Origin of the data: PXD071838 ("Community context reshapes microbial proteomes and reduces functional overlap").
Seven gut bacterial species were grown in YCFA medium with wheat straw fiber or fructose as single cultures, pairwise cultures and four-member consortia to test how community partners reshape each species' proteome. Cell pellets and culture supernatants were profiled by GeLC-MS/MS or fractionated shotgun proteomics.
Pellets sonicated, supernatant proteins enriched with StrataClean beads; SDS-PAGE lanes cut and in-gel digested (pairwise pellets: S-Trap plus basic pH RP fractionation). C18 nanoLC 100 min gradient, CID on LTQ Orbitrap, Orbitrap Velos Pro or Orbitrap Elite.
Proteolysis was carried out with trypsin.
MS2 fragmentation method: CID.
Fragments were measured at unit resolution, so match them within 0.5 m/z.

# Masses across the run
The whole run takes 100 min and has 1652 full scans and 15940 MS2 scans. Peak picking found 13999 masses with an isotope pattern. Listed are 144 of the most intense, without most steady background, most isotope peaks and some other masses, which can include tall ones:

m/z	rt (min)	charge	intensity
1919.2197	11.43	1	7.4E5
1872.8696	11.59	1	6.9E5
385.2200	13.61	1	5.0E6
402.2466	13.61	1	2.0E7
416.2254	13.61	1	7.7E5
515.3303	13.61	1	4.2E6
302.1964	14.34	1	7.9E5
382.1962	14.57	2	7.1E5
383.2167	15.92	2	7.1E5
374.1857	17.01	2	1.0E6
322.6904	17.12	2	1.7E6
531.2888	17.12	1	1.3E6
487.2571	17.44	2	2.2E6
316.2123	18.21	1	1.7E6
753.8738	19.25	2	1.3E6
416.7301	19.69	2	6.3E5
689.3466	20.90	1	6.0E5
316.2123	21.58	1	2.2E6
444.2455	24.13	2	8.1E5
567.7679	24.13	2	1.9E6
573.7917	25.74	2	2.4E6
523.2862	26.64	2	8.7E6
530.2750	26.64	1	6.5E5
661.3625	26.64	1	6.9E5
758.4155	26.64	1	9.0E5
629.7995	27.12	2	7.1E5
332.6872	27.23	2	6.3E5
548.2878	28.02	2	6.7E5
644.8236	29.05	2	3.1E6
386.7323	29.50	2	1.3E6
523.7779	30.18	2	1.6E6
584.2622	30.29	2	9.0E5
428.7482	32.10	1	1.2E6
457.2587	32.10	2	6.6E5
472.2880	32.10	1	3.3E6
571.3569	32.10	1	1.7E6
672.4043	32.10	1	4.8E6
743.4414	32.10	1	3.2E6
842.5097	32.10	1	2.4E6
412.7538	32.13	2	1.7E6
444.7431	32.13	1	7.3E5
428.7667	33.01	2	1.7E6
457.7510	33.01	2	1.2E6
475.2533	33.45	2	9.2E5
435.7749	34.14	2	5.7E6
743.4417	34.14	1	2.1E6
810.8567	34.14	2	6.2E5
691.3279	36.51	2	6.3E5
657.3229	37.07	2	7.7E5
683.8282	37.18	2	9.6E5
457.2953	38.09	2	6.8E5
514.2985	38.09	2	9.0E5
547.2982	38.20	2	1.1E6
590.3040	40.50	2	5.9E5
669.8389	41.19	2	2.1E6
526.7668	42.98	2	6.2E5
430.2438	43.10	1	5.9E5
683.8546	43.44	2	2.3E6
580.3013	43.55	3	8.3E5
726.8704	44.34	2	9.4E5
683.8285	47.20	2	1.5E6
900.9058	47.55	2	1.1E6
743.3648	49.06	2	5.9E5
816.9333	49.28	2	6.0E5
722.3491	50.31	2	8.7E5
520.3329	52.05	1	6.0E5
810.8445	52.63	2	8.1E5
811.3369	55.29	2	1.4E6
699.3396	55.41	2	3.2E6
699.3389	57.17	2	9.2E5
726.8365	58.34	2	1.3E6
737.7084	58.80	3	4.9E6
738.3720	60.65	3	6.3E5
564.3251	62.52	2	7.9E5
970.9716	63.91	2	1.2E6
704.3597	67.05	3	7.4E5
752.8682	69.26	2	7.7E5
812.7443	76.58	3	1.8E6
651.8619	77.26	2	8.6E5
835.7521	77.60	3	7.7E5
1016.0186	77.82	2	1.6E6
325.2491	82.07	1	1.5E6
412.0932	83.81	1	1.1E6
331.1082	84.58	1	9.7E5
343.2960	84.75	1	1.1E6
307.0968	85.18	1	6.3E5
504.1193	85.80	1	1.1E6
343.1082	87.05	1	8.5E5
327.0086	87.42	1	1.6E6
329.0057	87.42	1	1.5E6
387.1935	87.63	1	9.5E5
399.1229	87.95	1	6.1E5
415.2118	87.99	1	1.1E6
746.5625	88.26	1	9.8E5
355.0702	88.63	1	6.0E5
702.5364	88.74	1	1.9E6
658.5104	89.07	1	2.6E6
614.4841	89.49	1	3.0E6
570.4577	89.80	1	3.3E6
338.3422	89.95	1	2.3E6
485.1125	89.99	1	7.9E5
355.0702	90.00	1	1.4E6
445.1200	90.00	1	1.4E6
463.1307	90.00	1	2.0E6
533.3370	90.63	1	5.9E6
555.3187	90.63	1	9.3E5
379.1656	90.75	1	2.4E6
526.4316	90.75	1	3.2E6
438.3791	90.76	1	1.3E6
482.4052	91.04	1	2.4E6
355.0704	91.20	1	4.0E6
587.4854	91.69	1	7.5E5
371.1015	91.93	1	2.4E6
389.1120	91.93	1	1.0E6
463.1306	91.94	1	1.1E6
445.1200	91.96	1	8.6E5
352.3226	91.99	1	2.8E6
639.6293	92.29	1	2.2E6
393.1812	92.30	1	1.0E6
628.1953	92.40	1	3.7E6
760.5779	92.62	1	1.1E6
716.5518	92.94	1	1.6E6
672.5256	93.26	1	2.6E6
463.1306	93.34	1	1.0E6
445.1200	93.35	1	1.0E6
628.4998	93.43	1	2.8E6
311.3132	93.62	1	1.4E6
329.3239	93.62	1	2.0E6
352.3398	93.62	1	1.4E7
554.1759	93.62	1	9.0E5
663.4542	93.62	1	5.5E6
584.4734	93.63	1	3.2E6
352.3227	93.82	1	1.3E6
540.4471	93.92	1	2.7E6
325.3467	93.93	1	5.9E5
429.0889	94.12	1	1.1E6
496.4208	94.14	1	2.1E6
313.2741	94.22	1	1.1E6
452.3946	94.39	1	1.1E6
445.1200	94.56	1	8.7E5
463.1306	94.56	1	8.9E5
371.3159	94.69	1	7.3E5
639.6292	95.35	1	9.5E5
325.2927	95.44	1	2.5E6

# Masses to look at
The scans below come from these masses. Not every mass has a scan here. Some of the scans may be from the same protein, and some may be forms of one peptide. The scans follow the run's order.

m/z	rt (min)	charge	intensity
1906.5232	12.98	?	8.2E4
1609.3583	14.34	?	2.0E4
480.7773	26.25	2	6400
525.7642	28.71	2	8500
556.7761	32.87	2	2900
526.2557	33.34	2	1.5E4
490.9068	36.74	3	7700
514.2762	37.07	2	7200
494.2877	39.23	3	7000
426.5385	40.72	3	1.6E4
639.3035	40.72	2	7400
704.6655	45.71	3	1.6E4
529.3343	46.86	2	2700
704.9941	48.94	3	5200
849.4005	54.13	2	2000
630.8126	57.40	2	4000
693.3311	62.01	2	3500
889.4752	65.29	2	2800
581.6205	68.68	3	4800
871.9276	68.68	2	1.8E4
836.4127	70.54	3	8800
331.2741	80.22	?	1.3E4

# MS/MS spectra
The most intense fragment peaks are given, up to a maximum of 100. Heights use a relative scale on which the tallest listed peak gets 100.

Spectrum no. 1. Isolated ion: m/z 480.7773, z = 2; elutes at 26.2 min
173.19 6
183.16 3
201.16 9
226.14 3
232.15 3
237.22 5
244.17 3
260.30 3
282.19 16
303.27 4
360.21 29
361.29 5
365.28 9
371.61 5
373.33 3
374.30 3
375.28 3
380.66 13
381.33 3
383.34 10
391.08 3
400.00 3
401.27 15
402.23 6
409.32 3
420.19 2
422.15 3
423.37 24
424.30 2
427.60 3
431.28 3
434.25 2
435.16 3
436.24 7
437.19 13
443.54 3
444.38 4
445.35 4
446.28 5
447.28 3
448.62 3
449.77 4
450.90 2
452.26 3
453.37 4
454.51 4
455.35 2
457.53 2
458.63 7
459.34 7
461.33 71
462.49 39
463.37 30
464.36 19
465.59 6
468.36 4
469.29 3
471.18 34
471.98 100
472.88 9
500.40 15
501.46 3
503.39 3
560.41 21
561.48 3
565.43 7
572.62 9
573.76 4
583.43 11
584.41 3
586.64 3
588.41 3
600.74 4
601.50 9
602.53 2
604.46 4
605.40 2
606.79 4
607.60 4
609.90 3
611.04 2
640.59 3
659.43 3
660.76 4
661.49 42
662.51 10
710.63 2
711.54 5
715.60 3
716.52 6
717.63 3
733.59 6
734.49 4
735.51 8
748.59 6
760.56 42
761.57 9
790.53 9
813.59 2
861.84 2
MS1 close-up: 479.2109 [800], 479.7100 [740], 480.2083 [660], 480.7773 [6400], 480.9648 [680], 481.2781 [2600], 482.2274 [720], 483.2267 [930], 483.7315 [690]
Putative peptide: VTVTVTGAGR
Match probability: 0.99
Other candidates: none
From: Beta-galactosidase (SAMN02745229_03263, A0A1M6C3T4, Butyrivibrio fibrisolvens)
Labelled peaks:
173.19	a2
183.16	b2-H2O
201.16	b2
232.15	y2
282.19	b3-H2O
303.27	y3
360.21	y4
361.29	y4 iso1
373.33	a4
383.34	b4-H2O
401.27	b4
402.23	b4 iso1
461.33	y5
471.98	precursor-H2O++
500.40	b5
501.46	b5 iso1
560.41	y6
561.48	y6 iso1
583.43	b6-H2O
584.41	b6-H2O iso1
601.50	b6
602.53	b6 iso1
661.49	y7
662.51	y7 iso1
711.54	b8-H2O
760.56	y8
761.57	y8 iso1

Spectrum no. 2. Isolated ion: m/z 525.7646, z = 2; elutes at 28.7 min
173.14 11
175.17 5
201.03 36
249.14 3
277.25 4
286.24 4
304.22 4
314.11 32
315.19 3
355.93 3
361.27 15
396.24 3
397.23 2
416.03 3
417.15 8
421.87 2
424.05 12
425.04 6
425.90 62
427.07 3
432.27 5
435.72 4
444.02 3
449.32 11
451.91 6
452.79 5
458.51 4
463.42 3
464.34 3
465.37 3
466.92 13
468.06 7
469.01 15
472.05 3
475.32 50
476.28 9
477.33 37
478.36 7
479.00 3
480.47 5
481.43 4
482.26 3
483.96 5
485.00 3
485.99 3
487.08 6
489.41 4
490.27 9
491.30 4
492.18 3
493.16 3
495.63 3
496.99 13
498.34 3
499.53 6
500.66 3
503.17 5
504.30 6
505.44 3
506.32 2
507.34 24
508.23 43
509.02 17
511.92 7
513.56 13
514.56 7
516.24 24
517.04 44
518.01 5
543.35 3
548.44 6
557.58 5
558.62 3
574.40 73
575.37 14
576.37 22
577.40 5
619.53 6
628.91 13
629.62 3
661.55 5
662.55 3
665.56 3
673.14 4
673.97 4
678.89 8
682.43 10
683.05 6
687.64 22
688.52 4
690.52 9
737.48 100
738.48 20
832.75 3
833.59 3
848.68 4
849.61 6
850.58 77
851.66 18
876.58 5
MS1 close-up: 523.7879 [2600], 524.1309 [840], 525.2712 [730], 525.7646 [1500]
Putative peptide: AELYVNGER
Match probability: 0.99
Other candidates: none
From: Beta-galactosidase (SAMN02745229_03263, A0A1M6C3T4, Butyrivibrio fibrisolvens)
Labelled peaks:
173.14	a2
175.17	y1
201.03	b2
304.22	y2
314.11	b3
361.27	y3
425.90	y7++
449.32	a4
475.32	y4
476.28	y4 iso1
477.33	b4
478.36	b4 iso1
490.27	y8++
517.04	precursor-H2O++
574.40	y5
575.37	y5 iso1
576.37	b5
577.40	b5 iso1
690.52	b6
737.48	y6
738.48	y6 iso1
850.58	y7
851.66	y7 iso1
876.58	b8

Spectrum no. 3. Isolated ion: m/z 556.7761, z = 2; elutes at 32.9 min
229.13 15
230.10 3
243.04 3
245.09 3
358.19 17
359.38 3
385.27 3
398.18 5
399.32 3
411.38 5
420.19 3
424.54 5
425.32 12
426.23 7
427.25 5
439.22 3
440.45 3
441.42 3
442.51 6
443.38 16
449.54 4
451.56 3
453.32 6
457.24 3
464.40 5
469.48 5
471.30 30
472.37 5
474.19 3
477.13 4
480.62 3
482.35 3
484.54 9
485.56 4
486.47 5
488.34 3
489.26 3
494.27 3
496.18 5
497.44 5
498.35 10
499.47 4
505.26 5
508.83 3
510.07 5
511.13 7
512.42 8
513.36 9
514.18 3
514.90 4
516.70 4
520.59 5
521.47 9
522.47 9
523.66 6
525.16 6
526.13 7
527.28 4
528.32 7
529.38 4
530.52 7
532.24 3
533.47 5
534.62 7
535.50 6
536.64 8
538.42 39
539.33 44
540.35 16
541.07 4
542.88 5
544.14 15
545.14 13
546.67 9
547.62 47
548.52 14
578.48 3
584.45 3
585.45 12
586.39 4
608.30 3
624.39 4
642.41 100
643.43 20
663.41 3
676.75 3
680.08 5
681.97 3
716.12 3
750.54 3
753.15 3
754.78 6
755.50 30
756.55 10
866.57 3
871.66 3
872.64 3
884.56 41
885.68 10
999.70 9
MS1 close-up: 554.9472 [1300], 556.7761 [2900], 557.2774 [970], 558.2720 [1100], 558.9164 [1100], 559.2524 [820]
Putative peptide: LDEIGSSYTK
Match probability: 0.99
Other candidates: none
From: Beta-galactosidase (SAMN02745229_03263, A0A1M6C3T4, Butyrivibrio fibrisolvens)
Labelled peaks:
229.13	b2
358.19	b3
359.38	b3 iso1
411.38	y3
443.38	a4
453.32	b4-H2O
471.30	b4
472.37	b4 iso1
498.35	y4
499.47	y4 iso1
528.32	b5
547.62	precursor-H2O++
585.45	y5
586.39	y5 iso1
624.39	y6-H2O
642.41	y6
643.43	y6 iso1
755.50	y7
756.55	y7 iso1
884.56	y8
885.68	y8 iso1
999.70	y9

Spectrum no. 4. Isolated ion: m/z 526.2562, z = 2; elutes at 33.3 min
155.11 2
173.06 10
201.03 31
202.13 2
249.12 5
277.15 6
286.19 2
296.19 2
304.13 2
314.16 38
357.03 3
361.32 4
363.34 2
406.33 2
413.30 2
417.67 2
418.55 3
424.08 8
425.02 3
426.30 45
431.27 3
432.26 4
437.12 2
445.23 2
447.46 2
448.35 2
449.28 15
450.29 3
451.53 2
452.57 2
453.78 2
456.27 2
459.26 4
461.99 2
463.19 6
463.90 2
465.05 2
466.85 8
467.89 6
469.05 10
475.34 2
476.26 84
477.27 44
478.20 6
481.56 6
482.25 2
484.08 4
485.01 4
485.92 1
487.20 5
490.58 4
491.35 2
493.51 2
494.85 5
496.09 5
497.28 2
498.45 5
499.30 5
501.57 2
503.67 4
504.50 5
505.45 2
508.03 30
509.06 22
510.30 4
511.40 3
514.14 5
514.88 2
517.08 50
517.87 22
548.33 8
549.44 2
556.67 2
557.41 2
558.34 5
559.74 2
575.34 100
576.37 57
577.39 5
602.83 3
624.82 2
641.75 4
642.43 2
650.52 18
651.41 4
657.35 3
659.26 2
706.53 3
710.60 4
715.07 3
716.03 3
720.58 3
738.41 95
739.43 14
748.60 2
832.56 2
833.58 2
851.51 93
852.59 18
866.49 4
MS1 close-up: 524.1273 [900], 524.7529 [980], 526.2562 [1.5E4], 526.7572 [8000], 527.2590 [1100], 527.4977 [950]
Compared with scan 2, the neutral mass is about 0.98 Da heavier. The peaks in common include scan 2's b2, b3, y2, y3 and y7++.
Putative peptide: AELYVN(deam)GER
Match probability: 0.98
Other candidates: none
From: Beta-galactosidase (SAMN02745229_03263, A0A1M6C3T4, Butyrivibrio fibrisolvens)
Labelled peaks:
173.06	a2
201.03	b2
304.13	y2
314.16	b3
361.32	y3
426.30	y7++
449.28	a4
476.26	y4
517.08	precursor-H2O++
548.33	a5
575.34	y5
738.41	y6
739.43	y6 iso1
851.51	y7
852.59	y7 iso1

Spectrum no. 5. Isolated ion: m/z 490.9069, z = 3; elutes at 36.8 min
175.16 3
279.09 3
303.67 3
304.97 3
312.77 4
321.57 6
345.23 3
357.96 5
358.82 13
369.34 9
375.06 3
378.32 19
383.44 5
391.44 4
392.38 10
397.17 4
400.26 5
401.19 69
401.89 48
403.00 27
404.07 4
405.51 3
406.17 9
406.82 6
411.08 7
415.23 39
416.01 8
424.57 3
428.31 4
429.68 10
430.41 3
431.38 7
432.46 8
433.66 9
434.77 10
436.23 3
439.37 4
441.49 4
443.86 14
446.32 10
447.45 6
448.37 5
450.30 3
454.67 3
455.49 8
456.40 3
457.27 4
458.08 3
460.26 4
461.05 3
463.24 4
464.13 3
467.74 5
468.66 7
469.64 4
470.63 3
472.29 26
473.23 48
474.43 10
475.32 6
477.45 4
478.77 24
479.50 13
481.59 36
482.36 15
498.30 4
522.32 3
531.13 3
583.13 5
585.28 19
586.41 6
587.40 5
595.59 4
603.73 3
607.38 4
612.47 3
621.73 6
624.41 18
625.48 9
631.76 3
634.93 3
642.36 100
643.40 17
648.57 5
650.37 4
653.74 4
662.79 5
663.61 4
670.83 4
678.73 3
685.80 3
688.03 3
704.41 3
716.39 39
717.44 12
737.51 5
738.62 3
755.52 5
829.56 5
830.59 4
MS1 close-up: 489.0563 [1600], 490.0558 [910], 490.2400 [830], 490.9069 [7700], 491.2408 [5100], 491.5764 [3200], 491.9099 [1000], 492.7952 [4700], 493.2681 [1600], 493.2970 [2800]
Relative to scan 3, the neutral mass is about 358.16 Da heavier. The peaks in common include scan 3's y4, y5, y6 and y7. Shifted by that mass: scan 3's b3 to 716.39 (b6 here).
Putative peptide: SDRLDEIGSSYTK
Match probability: 0.99
Other candidates: none
From: Beta-galactosidase (SAMN02745229_03263, A0A1M6C3T4, Butyrivibrio fibrisolvens)
Labelled peaks:
358.82	b6++
369.34	y7-H2O++
378.32	y7++
415.23	b7++
443.86	b8++
472.29	b4
498.30	y4
585.28	y5
586.41	y5 iso1
642.36	y6
643.40	y6 iso1
716.39	b6
717.44	b6 iso1
755.52	y7

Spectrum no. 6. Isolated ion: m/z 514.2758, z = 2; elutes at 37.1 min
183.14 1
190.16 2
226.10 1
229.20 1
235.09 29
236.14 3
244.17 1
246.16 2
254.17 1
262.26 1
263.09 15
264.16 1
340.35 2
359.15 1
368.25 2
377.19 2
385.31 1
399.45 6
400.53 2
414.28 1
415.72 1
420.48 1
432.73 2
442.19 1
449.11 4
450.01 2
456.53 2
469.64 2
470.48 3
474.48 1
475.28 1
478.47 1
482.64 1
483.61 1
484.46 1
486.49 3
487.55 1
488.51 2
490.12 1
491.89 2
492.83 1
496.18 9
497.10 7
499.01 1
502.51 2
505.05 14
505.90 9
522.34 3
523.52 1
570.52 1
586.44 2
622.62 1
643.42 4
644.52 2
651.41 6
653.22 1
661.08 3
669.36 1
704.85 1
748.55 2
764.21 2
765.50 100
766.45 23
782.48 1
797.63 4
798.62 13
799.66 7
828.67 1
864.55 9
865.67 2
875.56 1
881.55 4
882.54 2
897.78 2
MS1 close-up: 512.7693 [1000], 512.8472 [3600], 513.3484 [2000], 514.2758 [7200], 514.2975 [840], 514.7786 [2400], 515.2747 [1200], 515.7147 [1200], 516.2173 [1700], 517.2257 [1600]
Putative peptide: YVNEYLVK
Match probability: 0.99
Other candidates: none
From: Beta-galactosidase (SAMN02745229_03263, A0A1M6C3T4, Butyrivibrio fibrisolvens)
Labelled peaks:
235.09	a2
263.09	b2
377.19	b3
505.05	precursor-H2O++
522.34	y4
523.52	y4 iso1
765.50	y6
766.45	y6 iso1
864.55	y7
865.67	y7 iso1
881.55	b7
882.54	b7 iso1

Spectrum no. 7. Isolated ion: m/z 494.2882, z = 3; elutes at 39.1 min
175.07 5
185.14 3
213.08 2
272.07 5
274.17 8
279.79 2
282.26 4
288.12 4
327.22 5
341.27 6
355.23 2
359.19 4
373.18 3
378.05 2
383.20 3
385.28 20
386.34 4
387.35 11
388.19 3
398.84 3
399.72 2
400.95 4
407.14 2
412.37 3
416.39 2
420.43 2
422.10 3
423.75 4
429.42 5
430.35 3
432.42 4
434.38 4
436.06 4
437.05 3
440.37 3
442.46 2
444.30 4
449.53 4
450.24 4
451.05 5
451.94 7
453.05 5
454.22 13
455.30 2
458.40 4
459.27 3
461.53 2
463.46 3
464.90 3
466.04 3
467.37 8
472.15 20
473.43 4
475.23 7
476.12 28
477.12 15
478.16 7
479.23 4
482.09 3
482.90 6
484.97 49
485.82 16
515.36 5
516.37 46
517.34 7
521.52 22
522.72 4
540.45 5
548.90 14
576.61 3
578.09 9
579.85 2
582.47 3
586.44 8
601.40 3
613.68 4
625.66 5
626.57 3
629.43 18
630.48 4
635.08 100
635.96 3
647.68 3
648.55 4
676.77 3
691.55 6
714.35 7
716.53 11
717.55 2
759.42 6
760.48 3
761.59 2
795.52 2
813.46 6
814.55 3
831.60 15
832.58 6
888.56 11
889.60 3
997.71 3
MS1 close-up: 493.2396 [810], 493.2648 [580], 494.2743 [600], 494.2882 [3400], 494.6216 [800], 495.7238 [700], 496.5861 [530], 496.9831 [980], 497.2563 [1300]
Putative peptide: VINLGQKDEVPIR
Match probability: 0.99
Other candidates: none
From: Beta-galactosidase (SAMN02745229_03263, A0A1M6C3T4, Butyrivibrio fibrisolvens)
Labelled peaks:
175.07	y1
213.08	b2
288.12	y2
327.22	b3
385.28	y3
386.34	y3 iso1
440.37	b4
521.52	y9++
548.90	b10++
578.09	y10++
635.08	y11++

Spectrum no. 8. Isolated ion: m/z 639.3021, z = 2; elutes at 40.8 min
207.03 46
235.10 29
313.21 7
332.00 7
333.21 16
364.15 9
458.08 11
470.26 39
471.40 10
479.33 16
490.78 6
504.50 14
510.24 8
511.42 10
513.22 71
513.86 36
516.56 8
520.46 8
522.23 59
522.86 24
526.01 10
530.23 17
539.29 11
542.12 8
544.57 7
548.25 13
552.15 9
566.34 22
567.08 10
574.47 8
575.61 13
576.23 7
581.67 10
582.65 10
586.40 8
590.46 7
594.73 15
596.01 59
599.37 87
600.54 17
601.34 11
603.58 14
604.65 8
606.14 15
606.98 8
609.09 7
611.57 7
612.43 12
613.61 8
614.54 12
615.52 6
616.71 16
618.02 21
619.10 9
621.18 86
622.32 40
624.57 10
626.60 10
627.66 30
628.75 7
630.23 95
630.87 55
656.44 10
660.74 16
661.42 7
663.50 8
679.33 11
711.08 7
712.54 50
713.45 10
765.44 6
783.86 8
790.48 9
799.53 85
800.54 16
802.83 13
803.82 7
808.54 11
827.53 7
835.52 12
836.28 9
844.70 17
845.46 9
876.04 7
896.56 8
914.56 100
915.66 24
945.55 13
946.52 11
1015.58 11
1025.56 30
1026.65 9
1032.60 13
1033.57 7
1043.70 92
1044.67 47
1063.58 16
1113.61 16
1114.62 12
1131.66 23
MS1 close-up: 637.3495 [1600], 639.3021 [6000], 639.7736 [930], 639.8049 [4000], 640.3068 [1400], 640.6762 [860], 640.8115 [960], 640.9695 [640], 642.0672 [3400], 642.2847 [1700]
Putative peptide: SFEDSIEHSVK
Match probability: 0.99
Other candidates: none
From: Beta-galactosidase (SAMN02745229_03263, A0A1M6C3T4, Butyrivibrio fibrisolvens)
Labelled peaks:
235.10	b2
333.21	y3
364.15	b3
470.26	y4
471.40	y4 iso1
479.33	b4
522.23	y9++
548.25	b5-H2O
566.34	b5
596.01	y10++
599.37	y5
600.54	y5 iso1
630.23	precursor-H2O++
661.42	b6-H2O
679.33	b6
712.54	y6
713.45	y6 iso1
790.48	b7-H2O
799.53	y7
800.54	y7 iso1
808.54	b7
896.56	y8-H2O
914.56	y8
915.66	y8 iso1
945.55	b8
1032.60	b9
1033.57	b9 iso1
1043.70	y9
1044.67	y9 iso1
1113.61	b10-H2O
1114.62	b10-H2O iso1
1131.66	b10

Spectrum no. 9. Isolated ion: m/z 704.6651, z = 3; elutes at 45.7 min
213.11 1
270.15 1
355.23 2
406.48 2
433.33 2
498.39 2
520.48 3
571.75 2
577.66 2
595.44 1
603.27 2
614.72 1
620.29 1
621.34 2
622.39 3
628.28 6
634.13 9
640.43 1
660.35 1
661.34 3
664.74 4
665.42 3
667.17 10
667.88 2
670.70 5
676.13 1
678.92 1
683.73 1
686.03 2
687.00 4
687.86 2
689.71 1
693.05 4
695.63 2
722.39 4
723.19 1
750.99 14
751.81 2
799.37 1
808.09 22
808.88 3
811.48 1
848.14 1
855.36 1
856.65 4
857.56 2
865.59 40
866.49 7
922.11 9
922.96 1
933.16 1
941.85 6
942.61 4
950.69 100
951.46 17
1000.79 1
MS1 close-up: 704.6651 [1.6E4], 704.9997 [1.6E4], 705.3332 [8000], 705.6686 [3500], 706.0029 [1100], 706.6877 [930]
Putative peptide: LVGLDNGDSSDLDSYKGNSR
Match probability: 0.99
Other candidates: none
From: Beta-galactosidase (SAMN02745229_03263, A0A1M6C3T4, Butyrivibrio fibrisolvens)
Labelled peaks:
355.23	a4
520.48	y9++
634.13	y18+++
664.74	y12++
667.17	y19+++
686.03	b14-H2O++
722.39	y13++
750.99	y14++
808.09	y15++
865.59	y16++
922.11	y17++
950.69	y18++

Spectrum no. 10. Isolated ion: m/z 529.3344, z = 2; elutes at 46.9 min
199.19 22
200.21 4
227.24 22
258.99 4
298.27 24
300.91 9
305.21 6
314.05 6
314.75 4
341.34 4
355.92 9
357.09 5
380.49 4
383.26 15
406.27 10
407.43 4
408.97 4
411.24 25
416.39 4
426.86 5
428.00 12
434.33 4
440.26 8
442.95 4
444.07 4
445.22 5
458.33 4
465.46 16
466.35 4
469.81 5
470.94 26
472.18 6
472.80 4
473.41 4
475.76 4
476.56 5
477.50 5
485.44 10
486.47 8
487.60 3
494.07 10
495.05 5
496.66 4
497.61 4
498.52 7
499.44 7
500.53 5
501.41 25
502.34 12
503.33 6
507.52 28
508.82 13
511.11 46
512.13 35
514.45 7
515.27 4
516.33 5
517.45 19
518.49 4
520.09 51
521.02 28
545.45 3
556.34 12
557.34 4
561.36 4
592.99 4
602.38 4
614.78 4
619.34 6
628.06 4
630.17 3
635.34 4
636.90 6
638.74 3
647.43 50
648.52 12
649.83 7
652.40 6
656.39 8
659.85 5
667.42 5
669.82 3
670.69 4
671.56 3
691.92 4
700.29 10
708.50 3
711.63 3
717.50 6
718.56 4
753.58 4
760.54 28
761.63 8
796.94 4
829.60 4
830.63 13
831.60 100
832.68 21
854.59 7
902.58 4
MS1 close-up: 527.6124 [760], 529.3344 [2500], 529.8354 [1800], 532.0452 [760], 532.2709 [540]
Putative peptide: LLAIIQTTGK
Match probability: 0.99
Other candidates: none
From: Beta-galactosidase (SAMN02745229_03263, A0A1M6C3T4, Butyrivibrio fibrisolvens)
Labelled peaks:
199.19	a2
227.24	b2
298.27	b3
305.21	y3
383.26	a4
406.27	y4
411.24	b4
516.33	y5-H2O
520.09	precursor-H2O++
647.43	y6
648.52	y6 iso1
652.40	b6
753.58	b7
760.54	y7
761.63	y7 iso1
831.60	y8
832.68	y8 iso1
854.59	b8

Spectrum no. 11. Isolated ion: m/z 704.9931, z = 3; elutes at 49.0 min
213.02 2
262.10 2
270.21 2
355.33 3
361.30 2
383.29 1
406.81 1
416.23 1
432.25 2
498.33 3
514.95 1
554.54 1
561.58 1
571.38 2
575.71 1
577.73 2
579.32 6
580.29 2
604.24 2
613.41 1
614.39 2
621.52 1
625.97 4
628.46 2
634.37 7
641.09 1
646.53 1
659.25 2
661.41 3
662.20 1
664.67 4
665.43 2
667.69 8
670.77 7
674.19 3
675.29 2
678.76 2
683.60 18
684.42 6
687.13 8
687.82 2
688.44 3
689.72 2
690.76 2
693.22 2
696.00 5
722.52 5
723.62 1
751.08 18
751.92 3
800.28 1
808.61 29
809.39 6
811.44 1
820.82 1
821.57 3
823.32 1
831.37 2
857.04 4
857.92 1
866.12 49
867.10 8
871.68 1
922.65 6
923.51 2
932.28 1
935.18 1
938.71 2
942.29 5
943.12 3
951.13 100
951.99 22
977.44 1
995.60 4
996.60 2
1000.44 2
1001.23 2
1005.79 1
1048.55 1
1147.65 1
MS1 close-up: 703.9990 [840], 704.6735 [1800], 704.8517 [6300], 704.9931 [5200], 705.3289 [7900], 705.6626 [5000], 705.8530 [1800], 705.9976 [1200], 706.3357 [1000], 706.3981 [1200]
Compared with scan 9, the neutral mass is about 0.98 Da heavier. Recurring here: that scan's y13++, y14++ and y18++.
Putative peptide: LVGLDN(deam)GDSSDLDSYKGNSR
Match probability: 0.98
Other candidates: none
From: Beta-galactosidase (SAMN02745229_03263, A0A1M6C3T4, Butyrivibrio fibrisolvens)
Labelled peaks:
270.21	b3
498.33	b5
687.13	b14-NH3++
722.52	y13++
751.08	y14++
808.61	y15++
866.12	y16++
922.65	y17++
951.13	y18++

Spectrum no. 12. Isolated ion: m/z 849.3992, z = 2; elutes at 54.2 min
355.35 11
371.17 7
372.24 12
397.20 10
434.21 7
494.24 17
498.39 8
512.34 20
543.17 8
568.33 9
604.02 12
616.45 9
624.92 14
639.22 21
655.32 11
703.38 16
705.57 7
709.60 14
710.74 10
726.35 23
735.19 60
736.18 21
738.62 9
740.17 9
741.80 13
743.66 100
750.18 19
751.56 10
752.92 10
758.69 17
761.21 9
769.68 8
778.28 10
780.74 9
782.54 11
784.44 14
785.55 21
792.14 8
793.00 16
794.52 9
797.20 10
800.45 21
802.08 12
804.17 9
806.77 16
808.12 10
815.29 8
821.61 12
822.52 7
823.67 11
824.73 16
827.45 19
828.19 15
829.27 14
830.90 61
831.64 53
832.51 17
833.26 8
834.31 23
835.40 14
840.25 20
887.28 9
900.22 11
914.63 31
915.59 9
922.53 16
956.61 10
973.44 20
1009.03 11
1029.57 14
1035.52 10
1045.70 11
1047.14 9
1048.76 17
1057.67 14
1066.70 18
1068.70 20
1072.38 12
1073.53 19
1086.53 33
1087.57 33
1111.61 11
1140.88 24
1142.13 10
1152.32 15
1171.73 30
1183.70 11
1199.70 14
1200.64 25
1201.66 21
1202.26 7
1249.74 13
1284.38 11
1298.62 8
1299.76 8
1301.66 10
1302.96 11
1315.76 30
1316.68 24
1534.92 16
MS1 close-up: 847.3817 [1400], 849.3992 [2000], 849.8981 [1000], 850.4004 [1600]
Putative peptide: LVGLDNGDSSDLDSYK
Match probability: 0.99
Other candidates: none
From: Beta-galactosidase (SAMN02745229_03263, A0A1M6C3T4, Butyrivibrio fibrisolvens)
Labelled peaks:
355.35	a4
397.20	y3
498.39	b5
512.34	y4
743.66	y14++
784.44	b8
793.00	y15++
827.45	y7
914.63	y8
915.59	y8 iso1
1029.57	y9
1073.53	b11
1086.53	y10
1200.64	y11
1201.66	y11 iso1
1298.62	y12-NH3
1301.66	b13
1315.76	y12
1316.68	y12 iso1

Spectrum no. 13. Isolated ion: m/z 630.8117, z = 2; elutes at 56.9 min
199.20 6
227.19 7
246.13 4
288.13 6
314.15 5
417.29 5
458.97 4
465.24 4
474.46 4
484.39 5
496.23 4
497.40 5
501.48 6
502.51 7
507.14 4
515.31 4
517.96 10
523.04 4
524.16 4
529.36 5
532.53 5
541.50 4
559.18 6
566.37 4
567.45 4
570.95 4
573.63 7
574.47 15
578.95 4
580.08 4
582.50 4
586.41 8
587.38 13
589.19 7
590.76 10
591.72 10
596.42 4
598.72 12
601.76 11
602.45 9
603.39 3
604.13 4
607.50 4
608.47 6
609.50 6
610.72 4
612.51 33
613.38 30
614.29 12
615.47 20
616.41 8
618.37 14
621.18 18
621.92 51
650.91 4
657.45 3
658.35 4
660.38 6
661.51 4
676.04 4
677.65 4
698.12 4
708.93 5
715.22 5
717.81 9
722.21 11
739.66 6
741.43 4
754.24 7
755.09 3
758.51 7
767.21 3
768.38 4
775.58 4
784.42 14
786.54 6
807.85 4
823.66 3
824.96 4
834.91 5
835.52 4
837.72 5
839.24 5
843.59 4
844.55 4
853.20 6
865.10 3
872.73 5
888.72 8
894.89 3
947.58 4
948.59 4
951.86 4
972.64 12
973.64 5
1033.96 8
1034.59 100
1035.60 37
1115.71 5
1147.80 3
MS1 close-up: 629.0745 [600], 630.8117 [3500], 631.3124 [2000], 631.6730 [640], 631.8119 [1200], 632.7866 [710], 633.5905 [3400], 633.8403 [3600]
Putative peptide: IISYM(ox)DFEVK
Match probability: 0.50
Other candidates: none
From: Beta-galactosidase (SAMN02745229_03263, A0A1M6C3T4, Butyrivibrio fibrisolvens), if the peptide is right
Labelled peaks:
199.20	a2
227.19	b2
246.13	y2
314.15	b3
517.96	y8++
574.47	y9++
621.92	precursor-H2O++
784.42	y6
947.58	y7
1034.59	y8
1035.60	y8 iso1

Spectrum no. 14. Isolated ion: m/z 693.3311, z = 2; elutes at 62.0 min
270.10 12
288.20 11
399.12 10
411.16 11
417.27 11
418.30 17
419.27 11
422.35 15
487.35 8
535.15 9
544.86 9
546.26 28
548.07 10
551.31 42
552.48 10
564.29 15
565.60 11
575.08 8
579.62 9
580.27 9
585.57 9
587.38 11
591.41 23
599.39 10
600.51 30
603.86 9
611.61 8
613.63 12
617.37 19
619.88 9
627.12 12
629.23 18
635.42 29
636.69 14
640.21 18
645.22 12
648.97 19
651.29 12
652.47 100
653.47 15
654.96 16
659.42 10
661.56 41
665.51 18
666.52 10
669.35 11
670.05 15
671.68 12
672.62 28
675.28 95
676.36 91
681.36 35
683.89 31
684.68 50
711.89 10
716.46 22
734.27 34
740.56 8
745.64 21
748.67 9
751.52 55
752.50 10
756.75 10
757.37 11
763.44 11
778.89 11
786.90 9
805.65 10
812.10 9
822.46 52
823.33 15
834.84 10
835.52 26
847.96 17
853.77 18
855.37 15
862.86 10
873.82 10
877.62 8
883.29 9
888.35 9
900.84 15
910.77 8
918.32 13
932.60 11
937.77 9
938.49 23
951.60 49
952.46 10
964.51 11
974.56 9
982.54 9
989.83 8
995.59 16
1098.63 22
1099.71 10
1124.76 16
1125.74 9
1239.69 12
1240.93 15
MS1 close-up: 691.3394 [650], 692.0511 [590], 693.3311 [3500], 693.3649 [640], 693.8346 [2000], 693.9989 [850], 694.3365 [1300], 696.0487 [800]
Putative peptide: DATFEAVTEFGAK
Match probability: 0.99
Other candidates: none
From: Beta-galactosidase (SAMN02745229_03263, A0A1M6C3T4, Butyrivibrio fibrisolvens)
Labelled peaks:
288.20	b3
417.27	b4-H2O
422.35	y4
546.26	b5-H2O
551.31	y5
552.48	y5 iso1
564.29	b5
600.51	y11++
617.37	b6-H2O
635.42	b6
652.47	y6
653.47	y6 iso1
684.68	precursor-H2O++
716.46	b7-H2O
751.52	y7
752.50	y7 iso1
822.46	y8
823.33	y8 iso1
835.52	b8
951.60	y9
952.46	y9 iso1
964.51	b9
1098.63	y10
1099.71	y10 iso1
1239.69	b12

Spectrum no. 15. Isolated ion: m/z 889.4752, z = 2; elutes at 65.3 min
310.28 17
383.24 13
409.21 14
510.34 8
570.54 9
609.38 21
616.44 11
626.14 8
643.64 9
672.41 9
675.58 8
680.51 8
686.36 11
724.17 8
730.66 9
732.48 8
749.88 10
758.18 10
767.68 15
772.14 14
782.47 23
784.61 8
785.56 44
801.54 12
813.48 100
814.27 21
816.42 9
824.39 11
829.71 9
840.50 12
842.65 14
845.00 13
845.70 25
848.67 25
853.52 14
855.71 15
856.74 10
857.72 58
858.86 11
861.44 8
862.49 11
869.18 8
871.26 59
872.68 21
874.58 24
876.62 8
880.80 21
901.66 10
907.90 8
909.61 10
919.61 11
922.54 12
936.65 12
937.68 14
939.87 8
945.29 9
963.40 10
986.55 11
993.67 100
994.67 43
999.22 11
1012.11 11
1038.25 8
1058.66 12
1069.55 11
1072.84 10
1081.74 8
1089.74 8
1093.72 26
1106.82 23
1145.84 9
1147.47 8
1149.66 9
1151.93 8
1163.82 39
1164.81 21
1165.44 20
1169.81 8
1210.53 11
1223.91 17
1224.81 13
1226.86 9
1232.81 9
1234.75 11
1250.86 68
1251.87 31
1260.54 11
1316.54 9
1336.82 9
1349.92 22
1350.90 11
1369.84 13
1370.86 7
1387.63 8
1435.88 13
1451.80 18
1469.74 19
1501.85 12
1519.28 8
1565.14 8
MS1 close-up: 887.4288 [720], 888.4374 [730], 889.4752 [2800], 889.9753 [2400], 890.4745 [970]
Putative peptide: EADIVSGIGNNVSLVYK
Match probability: 0.90
Other candidates: none
From: Beta-galactosidase (SAMN02745229_03263, A0A1M6C3T4, Butyrivibrio fibrisolvens)
Labelled peaks:
310.28	y2
510.34	b5-H2O
609.38	y5
626.14	y12++
672.41	b7
675.58	y13++
785.56	b8
842.65	b9
880.80	precursor-H2O++
919.61	y8-NH3
936.65	y8
993.67	y9
994.67	y9 iso1
1089.74	y10-NH3
1106.82	y10
1163.82	y11
1164.81	y11 iso1
1169.81	b12
1232.81	y12-H2O
1250.86	y12
1251.87	y12 iso1
1349.92	y13
1350.90	y13 iso1
1369.84	b14
1370.86	b14 iso1

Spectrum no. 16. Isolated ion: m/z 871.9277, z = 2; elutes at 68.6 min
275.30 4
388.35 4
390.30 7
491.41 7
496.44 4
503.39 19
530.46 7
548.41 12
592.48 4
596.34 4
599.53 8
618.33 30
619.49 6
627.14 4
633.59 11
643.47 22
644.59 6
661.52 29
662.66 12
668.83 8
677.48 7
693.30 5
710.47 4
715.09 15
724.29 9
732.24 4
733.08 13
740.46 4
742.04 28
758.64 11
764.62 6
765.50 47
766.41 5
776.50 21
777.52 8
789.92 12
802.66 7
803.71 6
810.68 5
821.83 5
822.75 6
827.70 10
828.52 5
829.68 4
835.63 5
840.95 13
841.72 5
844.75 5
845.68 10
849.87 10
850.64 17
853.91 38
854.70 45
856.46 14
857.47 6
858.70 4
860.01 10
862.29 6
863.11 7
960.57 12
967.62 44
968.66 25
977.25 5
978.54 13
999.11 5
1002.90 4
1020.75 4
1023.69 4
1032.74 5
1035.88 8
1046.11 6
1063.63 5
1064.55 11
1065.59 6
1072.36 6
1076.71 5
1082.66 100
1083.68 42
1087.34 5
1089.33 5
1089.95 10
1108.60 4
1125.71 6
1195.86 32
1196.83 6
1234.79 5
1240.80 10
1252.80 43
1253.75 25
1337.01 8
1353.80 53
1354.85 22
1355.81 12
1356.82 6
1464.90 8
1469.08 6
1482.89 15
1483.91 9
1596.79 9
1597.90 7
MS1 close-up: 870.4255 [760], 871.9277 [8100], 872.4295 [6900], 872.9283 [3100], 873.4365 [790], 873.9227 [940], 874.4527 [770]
Putative peptide: FLETGLDTTFDDIQK
Match probability: 0.99
Other candidates: none
From: Beta-galactosidase (SAMN02745229_03263, A0A1M6C3T4, Butyrivibrio fibrisolvens)
Labelled peaks:
275.30	y2
388.35	y3
390.30	b3
491.41	b4
503.39	y4
530.46	b5-H2O
548.41	b5
618.33	y5
619.49	y5 iso1
627.14	y11++
633.59	a6
643.47	b6-H2O
644.59	b6-H2O iso1
661.52	b6
662.66	b6 iso1
677.48	y12++
733.08	y13-H2O++
742.04	y13++
765.50	y6
766.41	y6 iso1
776.50	b7
777.52	b7 iso1
863.11	precursor-H2O++
960.57	b9-H2O
967.62	y8
968.66	y8 iso1
978.54	b9
1064.55	y9-H2O
1082.66	y9
1083.68	y9 iso1
1125.71	b10
1195.86	y10
1196.83	y10 iso1
1234.79	y11-H2O
1240.80	b11
1252.80	y11
1253.75	y11 iso1
1353.80	y12
1354.85	y12 iso1
1464.90	y13-H2O
1482.89	y13
1483.91	y13 iso1
1596.79	b14
1597.90	b14 iso1

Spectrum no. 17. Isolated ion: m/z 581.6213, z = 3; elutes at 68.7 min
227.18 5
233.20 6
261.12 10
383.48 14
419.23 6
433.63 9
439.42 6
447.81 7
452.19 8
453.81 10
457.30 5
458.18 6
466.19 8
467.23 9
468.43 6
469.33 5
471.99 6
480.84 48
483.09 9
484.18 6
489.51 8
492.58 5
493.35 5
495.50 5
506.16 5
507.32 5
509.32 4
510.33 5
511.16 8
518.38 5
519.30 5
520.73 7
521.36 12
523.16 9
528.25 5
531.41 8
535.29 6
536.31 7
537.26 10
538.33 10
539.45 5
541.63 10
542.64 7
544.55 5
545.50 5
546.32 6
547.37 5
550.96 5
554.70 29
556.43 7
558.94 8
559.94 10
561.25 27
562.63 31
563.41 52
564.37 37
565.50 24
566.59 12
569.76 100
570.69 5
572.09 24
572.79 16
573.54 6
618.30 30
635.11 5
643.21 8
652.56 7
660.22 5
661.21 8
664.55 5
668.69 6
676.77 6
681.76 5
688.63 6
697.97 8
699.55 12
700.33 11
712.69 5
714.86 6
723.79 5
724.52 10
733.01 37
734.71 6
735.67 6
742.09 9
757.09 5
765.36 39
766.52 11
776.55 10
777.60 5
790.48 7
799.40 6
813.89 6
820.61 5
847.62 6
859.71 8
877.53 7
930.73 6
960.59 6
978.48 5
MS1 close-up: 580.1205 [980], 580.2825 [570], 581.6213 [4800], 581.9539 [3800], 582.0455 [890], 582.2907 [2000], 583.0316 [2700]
The same neutral mass as scan 16, at another charge and at about the same time. Shared peaks include scan 16's b7, b9, y5, y6 and y13++.
Putative peptide: FLETGLDTTFDDIQK
Match probability: 0.90
Other candidates: none
From: Beta-galactosidase (SAMN02745229_03263, A0A1M6C3T4, Butyrivibrio fibrisolvens)
Labelled peaks:
261.12	b2
383.48	y6++
433.63	y7++
480.84	b9-H2O++
541.63	y9++
563.41	b10++
618.30	y5
733.01	y13-H2O++
742.09	y13++
765.36	y6
766.52	y6 iso1
776.55	b7
777.60	b7 iso1
877.53	b8
978.48	b9

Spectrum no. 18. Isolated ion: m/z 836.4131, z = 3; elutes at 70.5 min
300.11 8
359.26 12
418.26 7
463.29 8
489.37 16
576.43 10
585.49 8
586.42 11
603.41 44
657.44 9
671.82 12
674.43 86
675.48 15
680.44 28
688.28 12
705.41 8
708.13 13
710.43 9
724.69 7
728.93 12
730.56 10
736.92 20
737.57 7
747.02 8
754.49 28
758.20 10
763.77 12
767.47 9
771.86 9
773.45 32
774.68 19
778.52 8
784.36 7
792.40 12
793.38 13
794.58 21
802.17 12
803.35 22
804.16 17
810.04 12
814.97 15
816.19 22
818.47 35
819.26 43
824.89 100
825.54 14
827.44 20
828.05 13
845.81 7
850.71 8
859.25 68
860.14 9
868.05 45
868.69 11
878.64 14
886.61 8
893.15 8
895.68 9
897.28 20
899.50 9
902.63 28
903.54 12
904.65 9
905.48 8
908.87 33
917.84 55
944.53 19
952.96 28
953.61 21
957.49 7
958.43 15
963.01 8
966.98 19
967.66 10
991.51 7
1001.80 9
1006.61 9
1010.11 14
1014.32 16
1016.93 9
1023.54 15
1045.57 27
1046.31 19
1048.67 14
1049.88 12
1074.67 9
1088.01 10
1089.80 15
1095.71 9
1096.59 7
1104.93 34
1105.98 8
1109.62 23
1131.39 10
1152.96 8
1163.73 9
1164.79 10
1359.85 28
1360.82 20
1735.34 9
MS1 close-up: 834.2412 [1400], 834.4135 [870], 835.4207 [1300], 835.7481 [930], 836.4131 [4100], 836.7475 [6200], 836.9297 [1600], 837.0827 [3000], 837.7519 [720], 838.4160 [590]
Putative peptide: DLAYLEISALDKDGTEVANAQDR
Match probability: 0.99
Other candidates: none
From: Beta-galactosidase (SAMN02745229_03263, A0A1M6C3T4, Butyrivibrio fibrisolvens)
Labelled peaks:
300.11	b3
418.26	y3
463.29	b4
489.37	y4
576.43	b5
603.41	y5
674.43	y6
675.48	y6 iso1
705.41	b6
724.69	b13++
773.45	y7
794.58	b15-H2O++
802.17	y15++
818.47	b7
845.81	y16++
859.25	b16-H2O++
868.05	b16++
893.15	y17-H2O++
917.84	b17++
957.49	y18-H2O++
1010.11	b19++
1045.57	b20++
1089.80	b10
1104.93	y20++
1109.62	b21++

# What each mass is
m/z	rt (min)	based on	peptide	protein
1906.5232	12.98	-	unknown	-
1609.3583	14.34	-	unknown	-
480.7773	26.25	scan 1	VTVTVTGAGR	Beta-galactosidase (A0A1M6C3T4)
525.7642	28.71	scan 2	AELYVNGER	Beta-galactosidase (A0A1M6C3T4)
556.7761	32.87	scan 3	LDEIGSSYTK	Beta-galactosidase (A0A1M6C3T4)
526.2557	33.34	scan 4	AELYVN(deam)GER	Beta-galactosidase (A0A1M6C3T4)
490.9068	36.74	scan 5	SDRLDEIGSSYTK	Beta-galactosidase (A0A1M6C3T4)
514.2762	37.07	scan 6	YVNEYLVK	Beta-galactosidase (A0A1M6C3T4)
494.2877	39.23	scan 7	VINLGQKDEVPIR	Beta-galactosidase (A0A1M6C3T4)
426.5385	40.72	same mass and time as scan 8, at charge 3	SFEDSIEHSVK	Beta-galactosidase (A0A1M6C3T4)
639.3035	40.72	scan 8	SFEDSIEHSVK	Beta-galactosidase (A0A1M6C3T4)
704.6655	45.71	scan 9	LVGLDNGDSSDLDSYKGNSR	Beta-galactosidase (A0A1M6C3T4)
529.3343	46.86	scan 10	LLAIIQTTGK	Beta-galactosidase (A0A1M6C3T4)
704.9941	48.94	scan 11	LVGLDN(deam)GDSSDLDSYKGNSR	Beta-galactosidase (A0A1M6C3T4)
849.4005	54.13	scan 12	LVGLDNGDSSDLDSYK	Beta-galactosidase (A0A1M6C3T4)
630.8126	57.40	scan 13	IISYM(ox)DFEVK (uncertain)	Beta-galactosidase (A0A1M6C3T4), if the peptide is right
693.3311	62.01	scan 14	DATFEAVTEFGAK	Beta-galactosidase (A0A1M6C3T4)
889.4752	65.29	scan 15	EADIVSGIGNNVSLVYK	Beta-galactosidase (A0A1M6C3T4)
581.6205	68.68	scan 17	FLETGLDTTFDDIQK	Beta-galactosidase (A0A1M6C3T4)
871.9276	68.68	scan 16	FLETGLDTTFDDIQK	Beta-galactosidase (A0A1M6C3T4)
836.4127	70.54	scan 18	DLAYLEISALDKDGTEVANAQDR	Beta-galactosidase (A0A1M6C3T4)
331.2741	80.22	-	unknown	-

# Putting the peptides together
- Scans 1, 2, 3, 4, 5, 6, 7, 8, 9, 10, 11, 12, 14, 15, 16, 17 and 18: 14 peptides of Beta-galactosidase (SAMN02745229_03263, A0A1M6C3T4, Butyrivibrio fibrisolvens). These scans cover residues 11-25, 221-228, 605-613, 686-738, 745-754, 790-813, 831-843, 878-890 and 1090-1106 of its 1189 residues. Scan 13 may belong here too.